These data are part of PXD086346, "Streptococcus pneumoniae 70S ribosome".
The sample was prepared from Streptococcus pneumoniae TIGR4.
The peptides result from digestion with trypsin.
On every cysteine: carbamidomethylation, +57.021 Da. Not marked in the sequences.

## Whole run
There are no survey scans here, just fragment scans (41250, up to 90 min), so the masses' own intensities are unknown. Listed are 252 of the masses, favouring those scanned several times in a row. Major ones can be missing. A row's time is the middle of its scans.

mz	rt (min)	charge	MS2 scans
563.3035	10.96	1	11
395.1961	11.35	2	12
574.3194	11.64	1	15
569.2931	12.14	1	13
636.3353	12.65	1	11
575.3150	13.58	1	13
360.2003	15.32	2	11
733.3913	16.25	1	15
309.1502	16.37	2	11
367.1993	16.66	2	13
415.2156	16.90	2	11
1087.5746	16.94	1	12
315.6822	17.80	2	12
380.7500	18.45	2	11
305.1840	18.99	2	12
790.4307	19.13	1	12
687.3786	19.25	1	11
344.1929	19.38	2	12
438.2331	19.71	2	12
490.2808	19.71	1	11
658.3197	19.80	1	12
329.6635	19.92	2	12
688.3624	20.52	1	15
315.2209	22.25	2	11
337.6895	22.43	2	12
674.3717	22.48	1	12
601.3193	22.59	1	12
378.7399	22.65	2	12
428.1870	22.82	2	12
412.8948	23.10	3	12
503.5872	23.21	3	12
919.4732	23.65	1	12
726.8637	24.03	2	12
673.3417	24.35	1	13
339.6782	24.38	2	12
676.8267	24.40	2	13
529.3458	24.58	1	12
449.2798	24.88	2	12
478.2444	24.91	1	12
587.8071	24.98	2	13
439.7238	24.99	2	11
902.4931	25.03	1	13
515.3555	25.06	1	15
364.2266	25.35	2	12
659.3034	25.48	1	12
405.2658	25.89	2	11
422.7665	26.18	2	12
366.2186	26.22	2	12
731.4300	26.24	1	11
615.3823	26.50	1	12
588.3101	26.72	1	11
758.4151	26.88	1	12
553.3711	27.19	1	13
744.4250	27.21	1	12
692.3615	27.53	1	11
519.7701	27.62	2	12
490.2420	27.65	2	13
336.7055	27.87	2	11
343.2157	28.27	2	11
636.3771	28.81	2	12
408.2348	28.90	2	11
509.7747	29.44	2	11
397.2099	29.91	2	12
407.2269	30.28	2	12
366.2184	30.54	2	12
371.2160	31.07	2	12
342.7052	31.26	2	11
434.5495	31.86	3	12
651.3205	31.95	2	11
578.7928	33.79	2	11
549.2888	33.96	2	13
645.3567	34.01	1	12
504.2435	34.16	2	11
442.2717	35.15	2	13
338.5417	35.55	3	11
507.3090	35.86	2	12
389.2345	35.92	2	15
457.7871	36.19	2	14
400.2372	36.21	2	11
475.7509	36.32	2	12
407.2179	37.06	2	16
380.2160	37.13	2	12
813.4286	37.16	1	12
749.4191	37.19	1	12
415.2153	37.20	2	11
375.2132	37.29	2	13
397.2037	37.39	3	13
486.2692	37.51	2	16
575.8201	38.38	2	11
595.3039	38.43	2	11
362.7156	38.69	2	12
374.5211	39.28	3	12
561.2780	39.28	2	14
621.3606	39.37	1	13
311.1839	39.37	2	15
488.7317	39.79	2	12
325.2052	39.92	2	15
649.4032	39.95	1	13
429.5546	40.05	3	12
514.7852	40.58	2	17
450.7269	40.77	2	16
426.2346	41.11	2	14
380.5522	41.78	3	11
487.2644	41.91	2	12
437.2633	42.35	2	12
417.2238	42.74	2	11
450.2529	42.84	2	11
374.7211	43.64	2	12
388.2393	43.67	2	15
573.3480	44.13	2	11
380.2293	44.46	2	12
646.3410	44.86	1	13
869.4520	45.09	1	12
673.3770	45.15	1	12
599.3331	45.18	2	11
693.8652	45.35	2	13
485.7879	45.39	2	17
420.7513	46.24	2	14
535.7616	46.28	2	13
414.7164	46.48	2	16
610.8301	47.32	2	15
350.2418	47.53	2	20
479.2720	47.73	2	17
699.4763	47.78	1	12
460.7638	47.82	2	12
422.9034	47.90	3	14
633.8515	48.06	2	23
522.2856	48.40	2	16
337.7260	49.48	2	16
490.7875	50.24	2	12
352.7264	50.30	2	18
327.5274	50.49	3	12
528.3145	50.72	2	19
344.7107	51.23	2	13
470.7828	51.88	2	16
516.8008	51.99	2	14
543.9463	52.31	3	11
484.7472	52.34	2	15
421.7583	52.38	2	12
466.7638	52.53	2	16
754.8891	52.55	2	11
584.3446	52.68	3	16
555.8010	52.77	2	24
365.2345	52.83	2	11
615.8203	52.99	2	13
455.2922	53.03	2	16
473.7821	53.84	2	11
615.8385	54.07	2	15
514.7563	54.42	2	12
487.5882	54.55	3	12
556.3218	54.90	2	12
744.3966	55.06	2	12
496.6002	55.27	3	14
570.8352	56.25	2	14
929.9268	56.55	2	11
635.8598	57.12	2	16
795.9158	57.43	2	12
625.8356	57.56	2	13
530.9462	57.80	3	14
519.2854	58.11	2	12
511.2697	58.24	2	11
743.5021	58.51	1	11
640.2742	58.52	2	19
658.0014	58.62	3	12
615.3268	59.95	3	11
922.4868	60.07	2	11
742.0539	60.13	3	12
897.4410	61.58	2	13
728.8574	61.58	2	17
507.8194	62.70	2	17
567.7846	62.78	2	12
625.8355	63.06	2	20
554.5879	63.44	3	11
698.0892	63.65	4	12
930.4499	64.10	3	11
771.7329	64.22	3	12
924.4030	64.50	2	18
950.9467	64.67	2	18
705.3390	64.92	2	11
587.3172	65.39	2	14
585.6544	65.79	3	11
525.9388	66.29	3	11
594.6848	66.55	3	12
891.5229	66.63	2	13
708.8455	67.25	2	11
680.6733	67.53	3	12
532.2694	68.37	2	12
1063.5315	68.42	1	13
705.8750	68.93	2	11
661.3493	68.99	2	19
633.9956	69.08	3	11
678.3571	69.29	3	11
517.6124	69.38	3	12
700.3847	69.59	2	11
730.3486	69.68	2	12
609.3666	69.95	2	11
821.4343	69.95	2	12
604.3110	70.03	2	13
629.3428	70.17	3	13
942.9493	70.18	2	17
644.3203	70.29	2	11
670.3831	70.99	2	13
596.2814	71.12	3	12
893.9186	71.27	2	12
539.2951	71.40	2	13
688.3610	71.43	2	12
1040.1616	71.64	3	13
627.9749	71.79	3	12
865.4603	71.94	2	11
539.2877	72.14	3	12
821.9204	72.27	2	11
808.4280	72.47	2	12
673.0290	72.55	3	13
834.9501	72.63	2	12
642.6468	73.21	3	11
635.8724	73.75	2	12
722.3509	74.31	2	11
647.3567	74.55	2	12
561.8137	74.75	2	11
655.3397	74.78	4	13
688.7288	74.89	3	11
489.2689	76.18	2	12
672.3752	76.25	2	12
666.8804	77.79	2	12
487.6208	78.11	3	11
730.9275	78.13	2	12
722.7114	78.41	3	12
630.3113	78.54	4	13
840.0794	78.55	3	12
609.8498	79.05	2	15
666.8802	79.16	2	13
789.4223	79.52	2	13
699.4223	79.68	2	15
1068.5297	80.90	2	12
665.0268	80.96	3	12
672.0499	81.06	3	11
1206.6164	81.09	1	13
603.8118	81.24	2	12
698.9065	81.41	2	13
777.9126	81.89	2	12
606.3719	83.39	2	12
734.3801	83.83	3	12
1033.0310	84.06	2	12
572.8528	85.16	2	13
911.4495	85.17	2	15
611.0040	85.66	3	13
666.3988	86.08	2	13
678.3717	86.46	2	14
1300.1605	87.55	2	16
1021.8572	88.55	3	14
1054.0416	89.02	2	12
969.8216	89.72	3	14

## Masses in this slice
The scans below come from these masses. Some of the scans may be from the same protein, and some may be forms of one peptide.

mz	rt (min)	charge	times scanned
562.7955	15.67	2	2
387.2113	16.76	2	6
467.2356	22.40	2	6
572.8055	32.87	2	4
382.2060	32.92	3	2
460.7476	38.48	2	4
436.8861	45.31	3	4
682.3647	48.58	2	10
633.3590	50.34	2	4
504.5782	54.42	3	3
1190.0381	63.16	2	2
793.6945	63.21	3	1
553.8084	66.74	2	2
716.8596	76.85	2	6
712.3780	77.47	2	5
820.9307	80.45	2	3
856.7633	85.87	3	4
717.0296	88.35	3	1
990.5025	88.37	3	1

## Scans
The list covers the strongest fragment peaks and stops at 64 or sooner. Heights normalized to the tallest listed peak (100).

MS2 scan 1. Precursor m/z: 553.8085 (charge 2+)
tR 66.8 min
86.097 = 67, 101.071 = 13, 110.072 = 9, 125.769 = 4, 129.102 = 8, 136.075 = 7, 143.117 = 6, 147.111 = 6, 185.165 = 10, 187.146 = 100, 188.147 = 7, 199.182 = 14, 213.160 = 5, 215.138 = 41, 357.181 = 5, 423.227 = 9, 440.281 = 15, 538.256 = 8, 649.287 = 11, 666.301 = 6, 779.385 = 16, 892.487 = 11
Ion assignments:
y1 +K	147.111
y3 +FE	423.227
y4 +D	538.256
y5 +Q	666.301
y6 +I	779.385
y7 +I	892.487
b2 +TL	215.138
y1-H2O	129.102
y5-NH3	649.287
a2	187.146
imm(L/I)	86.097
imm(Q)	101.071
Peptide matches:
* TLIIQDFEK (confidence 99%)
From: Glutamyl-tRNA(Gln) amidotransferase subunit A (gatA, Q97SE6)

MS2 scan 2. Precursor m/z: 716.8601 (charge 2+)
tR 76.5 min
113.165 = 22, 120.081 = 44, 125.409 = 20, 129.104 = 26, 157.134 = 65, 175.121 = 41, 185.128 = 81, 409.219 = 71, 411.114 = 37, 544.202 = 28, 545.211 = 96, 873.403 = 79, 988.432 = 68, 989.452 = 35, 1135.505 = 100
Ion assignments:
y1 +R	175.121
y3 +AY	409.219
y7	873.403
y8 +D	988.432
y9 +F	1135.505
b2 +AL	185.128
a2	157.134
imm(F)	120.081
Peptide matches:
* ALIFDSVYDAYR (confidence 99%)
From: Elongation factor 4 (lepA, Q97QK5)

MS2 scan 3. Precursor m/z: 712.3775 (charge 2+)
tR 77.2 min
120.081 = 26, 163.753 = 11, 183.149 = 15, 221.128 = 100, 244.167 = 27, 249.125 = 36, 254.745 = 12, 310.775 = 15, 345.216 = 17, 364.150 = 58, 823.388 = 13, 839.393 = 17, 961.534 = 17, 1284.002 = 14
Ion assignments:
y2 +PK	244.167
y3 +T	345.216
y9	961.534
b2 +TF	249.125
b3 +D	364.150
a2	221.128
imm(F)	120.081
Peptide matches:
* TFDVAEVGIFTPK (confidence 90%)
From: Elongation factor 4 (lepA, Q97QK5)

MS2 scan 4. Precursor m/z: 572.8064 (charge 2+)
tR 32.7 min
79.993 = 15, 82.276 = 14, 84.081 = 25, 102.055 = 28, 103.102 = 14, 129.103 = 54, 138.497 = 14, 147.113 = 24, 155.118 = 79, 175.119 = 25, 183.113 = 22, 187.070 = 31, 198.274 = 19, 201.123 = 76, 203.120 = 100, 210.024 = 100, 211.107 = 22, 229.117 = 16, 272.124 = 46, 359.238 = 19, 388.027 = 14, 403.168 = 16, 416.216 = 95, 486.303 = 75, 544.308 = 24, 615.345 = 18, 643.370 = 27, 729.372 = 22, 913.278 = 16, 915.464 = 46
Ion assignments:
y1 +K	147.113
y4 +PGD	416.216
y5 +K	544.308
y6 +V	643.370
b4	403.168
y1-H2O	129.103
a2	203.120
int(DGV)	272.124
imm(K-NH3)	84.081
Peptide matches:
* VMDGVVKPGDK (confidence 99%)
From: Elongation factor 4 (lepA, Q97QK5)

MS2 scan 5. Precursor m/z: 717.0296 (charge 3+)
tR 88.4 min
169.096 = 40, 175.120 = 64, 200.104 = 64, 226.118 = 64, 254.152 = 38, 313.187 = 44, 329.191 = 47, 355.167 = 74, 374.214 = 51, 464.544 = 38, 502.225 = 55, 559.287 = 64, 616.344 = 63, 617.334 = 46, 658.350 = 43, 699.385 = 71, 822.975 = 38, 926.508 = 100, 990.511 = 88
Ion assignments:
y1 +R	175.120
y3 +AQ	374.214
y5 +EL	616.344
y9	990.511
b2 +AQ	200.104
b3 +I	313.187
b5 +M(+15.99)V	559.287
y6-CH4SO	699.385
y9-CH4SO	926.508
int(PQ)	226.118
Peptide matches:
* AQIM(+15.99)VPQEFVGAVM(+15.99)ELAQR (confidence 90%)
From: Elongation factor 4 (lepA, Q97QK5)

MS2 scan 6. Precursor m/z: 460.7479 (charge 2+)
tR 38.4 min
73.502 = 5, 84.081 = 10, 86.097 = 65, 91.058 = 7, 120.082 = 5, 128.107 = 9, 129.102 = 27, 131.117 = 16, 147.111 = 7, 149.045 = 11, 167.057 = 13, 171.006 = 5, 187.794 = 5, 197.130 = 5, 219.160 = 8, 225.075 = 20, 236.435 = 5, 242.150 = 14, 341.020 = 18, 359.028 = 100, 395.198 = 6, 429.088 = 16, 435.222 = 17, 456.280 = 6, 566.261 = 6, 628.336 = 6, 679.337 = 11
Ion assignments:
y1 +K	147.111
y4 +SNS	435.222
y5 +M	566.261
y6 +L	679.337
b2 +IQ	242.150
y1-H2O	129.102
y7-H2O++	395.198
imm(K-NH3)	84.081
imm(L/I)	86.097
Peptide matches:
* IQLMSNSK (confidence 99%)
From: Elongation factor 4 (lepA, Q97QK5)

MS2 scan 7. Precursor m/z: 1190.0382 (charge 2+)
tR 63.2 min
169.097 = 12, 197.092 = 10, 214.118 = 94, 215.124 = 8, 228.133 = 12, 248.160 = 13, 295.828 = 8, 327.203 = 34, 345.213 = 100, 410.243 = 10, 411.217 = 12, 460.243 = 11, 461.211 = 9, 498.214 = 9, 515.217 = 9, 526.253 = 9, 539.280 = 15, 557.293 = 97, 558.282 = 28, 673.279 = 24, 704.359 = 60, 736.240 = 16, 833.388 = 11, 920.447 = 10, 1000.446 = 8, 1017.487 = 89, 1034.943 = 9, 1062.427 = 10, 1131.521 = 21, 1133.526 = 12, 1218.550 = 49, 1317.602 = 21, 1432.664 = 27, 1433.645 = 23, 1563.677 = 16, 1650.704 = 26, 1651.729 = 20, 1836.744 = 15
Ion assignments:
y2 +TK	248.160
y3 +P	345.213
y4 +D	460.243
y5 +P	557.293
y6 +F	704.359
y7 +E	833.388
y8 +S	920.447
y9 +P	1017.487
y10 +N	1131.521
y11 +S	1218.550
y13 +DV	1432.664
y14 +M	1563.677
y15 +S	1650.704
b2 +VN	214.118
b3 +L	327.203
b10	1062.427
y5-H2O	539.280
y9-NH3	1000.446
b2-NH3	197.092
b4-H2O	410.243
b4-NH3	411.217
b5-NH3	526.253
int(NL)	228.133
int(PSEFPD)	673.279
Peptide matches:
* VNLTDGESMDVSNPSEFPDPTK (confidence 99%)
From: Elongation factor 4 (lepA, Q97QK5)

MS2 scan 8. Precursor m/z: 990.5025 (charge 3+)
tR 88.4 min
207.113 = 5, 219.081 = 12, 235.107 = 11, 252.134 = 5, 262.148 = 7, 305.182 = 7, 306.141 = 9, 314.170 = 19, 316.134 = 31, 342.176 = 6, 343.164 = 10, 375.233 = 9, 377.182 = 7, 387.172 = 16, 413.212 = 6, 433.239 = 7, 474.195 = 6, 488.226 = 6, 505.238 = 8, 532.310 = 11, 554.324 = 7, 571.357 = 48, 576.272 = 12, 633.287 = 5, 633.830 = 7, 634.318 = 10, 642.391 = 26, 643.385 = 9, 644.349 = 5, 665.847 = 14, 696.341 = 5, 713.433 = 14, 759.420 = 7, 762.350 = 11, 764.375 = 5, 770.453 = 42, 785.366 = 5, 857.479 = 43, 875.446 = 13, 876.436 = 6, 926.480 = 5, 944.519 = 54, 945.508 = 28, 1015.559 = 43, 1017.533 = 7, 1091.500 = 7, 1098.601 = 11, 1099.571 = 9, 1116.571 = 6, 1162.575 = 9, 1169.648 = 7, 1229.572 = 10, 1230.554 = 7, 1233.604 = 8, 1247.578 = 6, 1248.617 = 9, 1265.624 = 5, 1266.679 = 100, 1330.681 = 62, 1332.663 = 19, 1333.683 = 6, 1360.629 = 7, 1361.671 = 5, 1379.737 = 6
Ion assignments:
y2 +SR	262.148
y3 +L	375.233
y5 +PV	571.357
y6 +A	642.391
y7 +A	713.433
y8 +G	770.453
y9 +S	857.479
y10 +S	944.519
y11 +A	1015.559
y12 +M(+15.99)	1162.575
y13 +A	1233.604
y14 +P	1330.681
y14++	665.847
b2 +YA	235.107
b3 +A	306.141
b4 +A	377.182
b5 +Q	505.238
b6 +A	576.272
b7 +W	762.350
b8 +L	875.446
b10 +TD	1091.500
y5-NH3	554.324
y14-CH4SO	1266.679
b12-H2O	1247.578
b13-H2O	1360.629
a2	207.113
int(AM(+15.99))	219.081
int(PAM(+15.99))	316.134
int(AAAQ)	342.176
Peptide matches:
* YAAAQAWLTDSSLFIPAM(+15.99)ASSGAAPVLSR as its M+1 isotope (confidence 99%)
From: Oligopeptide-binding protein AmiA (amiA, P18791)

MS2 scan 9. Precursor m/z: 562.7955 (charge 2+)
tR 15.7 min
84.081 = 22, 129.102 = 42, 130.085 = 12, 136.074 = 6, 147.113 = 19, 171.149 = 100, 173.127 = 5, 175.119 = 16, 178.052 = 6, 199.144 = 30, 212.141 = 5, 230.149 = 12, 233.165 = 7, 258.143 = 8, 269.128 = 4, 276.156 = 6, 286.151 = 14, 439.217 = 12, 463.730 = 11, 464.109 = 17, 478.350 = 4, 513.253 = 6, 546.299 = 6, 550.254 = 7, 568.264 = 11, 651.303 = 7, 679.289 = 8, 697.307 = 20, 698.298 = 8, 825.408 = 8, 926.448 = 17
Ion assignments:
y1 +K	147.113
y2 +E	276.156
y3 +Y	439.217
y4 +E	568.264
y5 +E	697.307
y6 +K	825.408
y7 +T	926.448
y7++	463.730
y8++ +V	513.253
b2 +VV	199.144
y1-H2O	129.102
y1-NH3	130.085
y2-H2O	258.143
y4-H2O	550.254
y5-H2O	679.289
a2	171.149
int(TK-H2O)	212.141
int(TK)	230.149
imm(K-NH3)	84.081
imm(Y)	136.074
Peptide matches:
* VVTKEEYEK (confidence 99%)
From: Oligopeptide-binding protein AmiA (amiA, P18791)

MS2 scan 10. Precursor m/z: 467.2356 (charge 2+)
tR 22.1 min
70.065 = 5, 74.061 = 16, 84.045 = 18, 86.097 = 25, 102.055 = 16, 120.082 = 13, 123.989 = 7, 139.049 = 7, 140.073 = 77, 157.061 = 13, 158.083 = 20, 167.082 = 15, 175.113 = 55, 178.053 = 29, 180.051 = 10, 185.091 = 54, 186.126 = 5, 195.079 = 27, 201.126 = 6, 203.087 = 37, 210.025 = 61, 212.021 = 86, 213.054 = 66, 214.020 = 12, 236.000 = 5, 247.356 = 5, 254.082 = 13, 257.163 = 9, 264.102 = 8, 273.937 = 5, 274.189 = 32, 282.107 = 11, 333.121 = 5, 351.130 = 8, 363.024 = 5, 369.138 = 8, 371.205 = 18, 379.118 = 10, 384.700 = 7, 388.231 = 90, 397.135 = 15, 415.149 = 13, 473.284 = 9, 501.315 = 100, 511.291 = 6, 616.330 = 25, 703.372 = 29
Ion assignments:
y2 +VR	274.189
y3 +N	388.231
y4 +L	501.315
y5 +D	616.330
y6 +S	703.372
y2-NH3	257.163
y3-NH3	371.205
b4-H2O	415.149
a1	102.055
imm(T)	74.061
imm(E-H2O)	84.045
imm(L/I)	86.097
Peptide matches:
* ETSDLNVR (confidence 99%)
From: Oligopeptide-binding protein AmiA (amiA, P18791)

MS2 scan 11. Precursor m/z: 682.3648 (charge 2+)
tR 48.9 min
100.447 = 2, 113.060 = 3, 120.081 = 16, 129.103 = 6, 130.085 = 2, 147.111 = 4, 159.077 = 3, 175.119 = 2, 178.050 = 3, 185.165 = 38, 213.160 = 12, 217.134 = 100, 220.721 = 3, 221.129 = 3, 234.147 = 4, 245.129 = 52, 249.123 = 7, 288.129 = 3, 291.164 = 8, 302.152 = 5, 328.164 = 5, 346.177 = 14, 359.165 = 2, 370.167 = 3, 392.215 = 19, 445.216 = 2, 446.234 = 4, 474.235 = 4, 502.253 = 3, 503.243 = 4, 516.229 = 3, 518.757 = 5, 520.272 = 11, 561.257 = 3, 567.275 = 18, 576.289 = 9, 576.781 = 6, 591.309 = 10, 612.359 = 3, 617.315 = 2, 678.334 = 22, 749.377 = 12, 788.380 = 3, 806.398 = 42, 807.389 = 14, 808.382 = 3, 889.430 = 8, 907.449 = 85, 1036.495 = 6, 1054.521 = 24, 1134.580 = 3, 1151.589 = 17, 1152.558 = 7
Ion assignments:
y1 +K	147.111
y2 +S	234.147
y3 +G	291.164
y4 +T	392.215
y5 +Q	520.272
y6 +A	591.309
y7 +S	678.334
y8 +A	749.377
y9 +G	806.398
y10 +T	907.449
y11 +F	1054.521
y12++ +P	576.289
b2 +IV	213.160
y1-H2O	129.103
y1-NH3	130.085
y5-H2O	502.253
y5-NH3	503.243
y9-H2O	788.380
y10-H2O	889.430
y10-H2O++	445.216
y11-H2O	1036.495
y11-H2O++	518.757
y12-H2O++	567.275
y13-NH3++	617.315
a2	185.165
int(TG)	159.077
int(PF-CO)	217.134
int(FT-CO)	221.129
int(PF)	245.129
int(FT)	249.123
int(PFT-H2O)	328.164
int(PFT)	346.177
int(PFTGA)	474.235
imm(F)	120.081
Peptide matches:
* IVPFTGASAQTGSK (confidence 99%)
From: Oligopeptide-binding protein AmiA (amiA, P18791)

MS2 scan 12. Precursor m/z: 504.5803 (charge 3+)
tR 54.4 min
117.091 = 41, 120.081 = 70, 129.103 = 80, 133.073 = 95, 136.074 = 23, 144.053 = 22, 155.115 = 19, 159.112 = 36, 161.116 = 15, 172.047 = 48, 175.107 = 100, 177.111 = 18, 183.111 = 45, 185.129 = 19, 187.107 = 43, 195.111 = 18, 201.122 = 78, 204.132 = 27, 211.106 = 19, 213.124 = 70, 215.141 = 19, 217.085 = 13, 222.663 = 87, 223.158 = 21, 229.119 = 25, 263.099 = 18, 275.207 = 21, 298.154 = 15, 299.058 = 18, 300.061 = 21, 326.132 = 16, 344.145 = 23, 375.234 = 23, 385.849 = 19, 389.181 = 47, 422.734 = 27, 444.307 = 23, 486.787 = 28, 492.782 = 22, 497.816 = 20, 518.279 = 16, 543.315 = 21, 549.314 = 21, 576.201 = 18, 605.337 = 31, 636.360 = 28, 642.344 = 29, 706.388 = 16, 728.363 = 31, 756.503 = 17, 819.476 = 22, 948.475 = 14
Ion assignments: nothing assigned
Peptide matches: no reliable match

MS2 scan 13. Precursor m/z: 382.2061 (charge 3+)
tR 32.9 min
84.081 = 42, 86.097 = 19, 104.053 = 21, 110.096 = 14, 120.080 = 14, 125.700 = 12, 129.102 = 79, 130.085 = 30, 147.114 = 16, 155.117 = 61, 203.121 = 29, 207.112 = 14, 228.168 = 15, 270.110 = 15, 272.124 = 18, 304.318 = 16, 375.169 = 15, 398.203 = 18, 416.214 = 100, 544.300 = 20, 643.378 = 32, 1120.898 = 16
The same neutral mass as scan 4, at another charge and at about the same time. The peaks in common include scan 4's y1, y4, y5 and y6.
Ion assignments:
y1 +K	147.114
y4 +PGD	416.214
y5 +K	544.300
y6 +V	643.378
y1-H2O	129.102
y1-NH3	130.085
y4-H2O	398.203
a2	203.121
int(PGD)	270.110
int(DGV)	272.124
imm(K-NH3)	84.081
imm(M)	104.053
Peptide matches:
* VMDGVVKPGDK (confidence 90%)
From: Elongation factor 4 (lepA, Q97QK5)

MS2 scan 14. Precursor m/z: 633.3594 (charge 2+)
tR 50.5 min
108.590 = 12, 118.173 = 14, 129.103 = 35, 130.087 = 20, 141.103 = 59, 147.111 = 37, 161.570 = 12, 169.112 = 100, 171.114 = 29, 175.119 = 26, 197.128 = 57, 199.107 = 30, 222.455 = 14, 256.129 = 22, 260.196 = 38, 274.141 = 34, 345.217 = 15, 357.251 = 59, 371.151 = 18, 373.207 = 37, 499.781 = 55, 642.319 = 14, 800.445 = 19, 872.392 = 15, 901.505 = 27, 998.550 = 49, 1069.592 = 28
Ion assignments:
y1 +K	147.111
y2 +L	260.196
y3 +P	357.251
y8	800.445
y9 +T	901.505
y10 +P	998.550
y10++	499.781
y11 +A	1069.592
b2 +VP	197.128
y1-H2O	129.103
y1-NH3	130.087
int(PT-CO)	171.114
int(PT)	199.107
int(PTG)	256.129
Peptide matches:
* VPAPTGDVTAPLK (confidence 99%)
From: Elongation factor 4 (lepA, Q97QK5)

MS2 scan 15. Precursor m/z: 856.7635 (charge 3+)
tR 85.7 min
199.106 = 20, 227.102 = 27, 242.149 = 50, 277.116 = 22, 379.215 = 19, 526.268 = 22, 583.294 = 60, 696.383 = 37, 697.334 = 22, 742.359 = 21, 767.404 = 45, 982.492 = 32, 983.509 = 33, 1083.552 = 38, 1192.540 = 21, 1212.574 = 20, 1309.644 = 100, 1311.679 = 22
Ion assignments:
y3 +GFR	379.215
y4 +F	526.268
y5 +G	583.294
y6 +L	696.383
y7 +A	767.404
y9 +SQ	982.492
y10 +T	1083.552
y11 +E	1212.574
y12 +P	1309.644
b2 +LQ	242.149
b7	742.359
b9 +LQ	983.509
int(EP-CO)	199.106
int(EP)	227.102
int(FE)	277.116
Peptide matches:
* LQLNDASLQFEPETSQALGFGFR (confidence 90%)
From: Elongation factor 4 (lepA, Q97QK5)

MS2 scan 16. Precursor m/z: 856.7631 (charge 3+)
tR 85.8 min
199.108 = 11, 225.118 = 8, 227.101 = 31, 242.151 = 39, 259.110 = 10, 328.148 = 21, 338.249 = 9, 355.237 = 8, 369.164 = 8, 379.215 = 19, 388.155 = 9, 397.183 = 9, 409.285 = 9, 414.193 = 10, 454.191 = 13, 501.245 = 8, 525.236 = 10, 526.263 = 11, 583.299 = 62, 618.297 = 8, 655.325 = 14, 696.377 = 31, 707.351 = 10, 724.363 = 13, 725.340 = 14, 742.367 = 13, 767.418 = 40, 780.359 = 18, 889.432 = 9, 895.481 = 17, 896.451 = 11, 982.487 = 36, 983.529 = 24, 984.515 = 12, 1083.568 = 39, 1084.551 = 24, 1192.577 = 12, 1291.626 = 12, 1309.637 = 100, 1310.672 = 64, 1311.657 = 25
The same precursor as scan 15 and at about the same time. Recurring here: that scan's b7, b9, y3, y5, y6, y7, y10 and y12.
Ion assignments:
y3 +GFR	379.215
y5 +GF	583.299
y6 +L	696.377
y7 +A	767.418
y8 +Q	895.481
y10 +TS	1083.568
y12 +PE	1309.637
y12++	655.325
b2 +LQ	242.151
b3 +L	355.237
b7	742.367
b9 +LQ	983.529
y12-H2O	1291.626
b7-H2O	724.363
b7-NH3	725.340
int(EP-CO)	199.108
int(EP)	227.101
int(PET)	328.148
Peptide matches:
* LQLNDASLQFEPETSQALGFGFR (confidence 99%)
From: Elongation factor 4 (lepA, Q97QK5)

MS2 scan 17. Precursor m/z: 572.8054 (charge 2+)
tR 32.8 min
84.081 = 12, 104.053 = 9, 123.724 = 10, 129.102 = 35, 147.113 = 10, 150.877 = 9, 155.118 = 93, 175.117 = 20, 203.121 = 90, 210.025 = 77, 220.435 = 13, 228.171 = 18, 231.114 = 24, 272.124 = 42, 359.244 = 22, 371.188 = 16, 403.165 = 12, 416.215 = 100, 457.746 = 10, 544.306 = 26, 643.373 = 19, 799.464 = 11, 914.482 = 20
Same neutral mass as scan 13, in a different charge state and at about the same time. Recurring here: that scan's y1, y4, y5 and y6.
Ion assignments:
y1 +K	147.113
y4 +PGD	416.215
y5 +K	544.306
y6 +V	643.373
y8 +GV	799.464
y9 +D	914.482
y9++	457.746
b2 +VM	231.114
b4 +DG	403.165
y1-H2O	129.102
a2	203.121
int(VK)	228.171
int(DGV)	272.124
int(DGVV)	371.188
imm(K-NH3)	84.081
imm(M)	104.053
Peptide matches:
* VMDGVVKPGDK (confidence 99%)
From: Elongation factor 4 (lepA, Q97QK5)

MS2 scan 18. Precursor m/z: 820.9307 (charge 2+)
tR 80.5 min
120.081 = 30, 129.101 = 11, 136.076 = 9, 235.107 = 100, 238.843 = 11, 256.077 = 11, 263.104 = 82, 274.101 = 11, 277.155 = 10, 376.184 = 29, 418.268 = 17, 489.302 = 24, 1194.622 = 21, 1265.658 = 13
Ion assignments:
y4	418.268
y5 +A	489.302
y12	1194.622
y13 +A	1265.658
b2 +DF	263.104
b3 +L	376.184
y1-H2O	129.101
a2	235.107
int(TGD)	274.101
int(YI)	277.155
imm(F)	120.081
imm(Y)	136.076
Peptide matches:
* DFLATGDVGYIAASIK (confidence 90%)
From: Elongation factor 4 (lepA, Q97QK5)

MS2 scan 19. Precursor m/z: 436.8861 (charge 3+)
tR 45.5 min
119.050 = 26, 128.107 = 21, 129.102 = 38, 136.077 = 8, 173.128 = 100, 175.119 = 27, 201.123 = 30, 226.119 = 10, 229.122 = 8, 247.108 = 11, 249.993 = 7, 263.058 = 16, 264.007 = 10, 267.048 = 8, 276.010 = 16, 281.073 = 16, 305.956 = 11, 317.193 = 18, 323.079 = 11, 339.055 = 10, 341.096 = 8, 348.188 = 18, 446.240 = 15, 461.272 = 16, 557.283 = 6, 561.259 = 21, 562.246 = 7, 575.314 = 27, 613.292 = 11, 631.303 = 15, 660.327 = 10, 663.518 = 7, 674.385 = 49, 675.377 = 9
Ion assignments:
y1 +R	175.119
y3 +AA	317.193
y4 +E	446.240
y5 +D	561.259
y6 +V	660.327
b5-H2O	631.303
imm(Y)	136.077
Peptide matches:
* EYDKLVDEAAR (confidence 99%)
From: Oligopeptide-binding protein AmiA (amiA, P18791)

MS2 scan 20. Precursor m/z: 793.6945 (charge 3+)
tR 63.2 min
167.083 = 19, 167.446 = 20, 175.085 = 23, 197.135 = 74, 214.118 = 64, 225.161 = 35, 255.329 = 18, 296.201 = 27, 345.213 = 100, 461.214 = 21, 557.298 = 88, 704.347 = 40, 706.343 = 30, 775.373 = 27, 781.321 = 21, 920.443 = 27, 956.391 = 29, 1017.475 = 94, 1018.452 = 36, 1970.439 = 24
The same neutral mass as scan 7, in a different charge state and at about the same time. Shared peaks include scan 7's b2, y3, y5, y6, y8 and y9.
Ion assignments:
y3 +PTK	345.213
y5 +PD	557.298
y6 +F	704.347
y8 +SE	920.443
y9 +P	1017.475
b2 +VN	214.118
Peptide matches:
* VNLTDGESMDVSNPSEFPDPTK (confidence 90%)
From: Elongation factor 4 (lepA, Q97QK5)

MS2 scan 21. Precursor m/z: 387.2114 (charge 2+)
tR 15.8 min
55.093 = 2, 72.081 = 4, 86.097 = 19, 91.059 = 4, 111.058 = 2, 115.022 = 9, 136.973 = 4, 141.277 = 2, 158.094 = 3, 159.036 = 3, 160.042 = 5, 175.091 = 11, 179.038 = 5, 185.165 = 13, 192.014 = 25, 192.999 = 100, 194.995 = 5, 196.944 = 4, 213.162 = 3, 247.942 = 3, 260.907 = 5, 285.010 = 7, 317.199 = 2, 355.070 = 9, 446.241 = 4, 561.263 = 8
Compared with scan 19, the neutral mass is about 535.23 Da lighter. The peaks in common include scan 19's y3, y4 and y5.
Ion assignments:
y3 +AAR	317.199
y4 +E	446.241
y5 +D	561.263
b2 +LV	213.162
y1-NH3	158.094
a2	185.165
imm(V)	72.081
imm(L/I)	86.097
Peptide matches:
* LVDEAAR (confidence 95%)
From: Oligopeptide-binding protein AmiA (amiA, P18791)

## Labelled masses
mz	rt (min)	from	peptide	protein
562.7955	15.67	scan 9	VVTKEEYEK	amiA
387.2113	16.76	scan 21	LVDEAAR	amiA
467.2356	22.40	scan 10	ETSDLNVR	amiA
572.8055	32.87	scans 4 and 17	VMDGVVKPGDK	lepA
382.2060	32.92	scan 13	VMDGVVKPGDK	lepA
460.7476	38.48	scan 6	IQLMSNSK	lepA
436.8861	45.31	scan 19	EYDKLVDEAAR	amiA
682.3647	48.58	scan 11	IVPFTGASAQTGSK	amiA
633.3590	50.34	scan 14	VPAPTGDVTAPLK	lepA
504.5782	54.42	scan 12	unknown	-
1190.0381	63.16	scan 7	VNLTDGESMDVSNPSEFPDPTK	lepA
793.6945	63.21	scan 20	VNLTDGESMDVSNPSEFPDPTK	lepA
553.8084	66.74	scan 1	TLIIQDFEK	gatA
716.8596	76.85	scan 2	ALIFDSVYDAYR	lepA
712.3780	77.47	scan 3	TFDVAEVGIFTPK	lepA
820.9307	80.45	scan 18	DFLATGDVGYIAASIK	lepA
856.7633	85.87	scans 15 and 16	LQLNDASLQFEPETSQALGFGFR	lepA
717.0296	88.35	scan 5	AQIM(+15.99)VPQEFVGAVM(+15.99)ELAQR	lepA
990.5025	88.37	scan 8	YAAAQAWLTDSSLFIPAM(+15.99)ASSGAAPVLSR as its M+1 isotope	amiA

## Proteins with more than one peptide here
- Scans 2, 3, 4, 5, 6, 7, 13, 14, 15, 16, 17, 18 and 20: 9 peptides of Elongation factor 4 (lepA, Q97QK5). These scans cover residues 189-213, 221-252, 257-272, 326-348, 383-404 and 415-433 of its 607 residues.
- Scans 8, 9, 10, 11, 19 and 21: 6 peptides of Oligopeptide-binding protein AmiA (amiA, P18791). These scans cover residues 547-565, 569-611 and 626-634 of its 659 residues.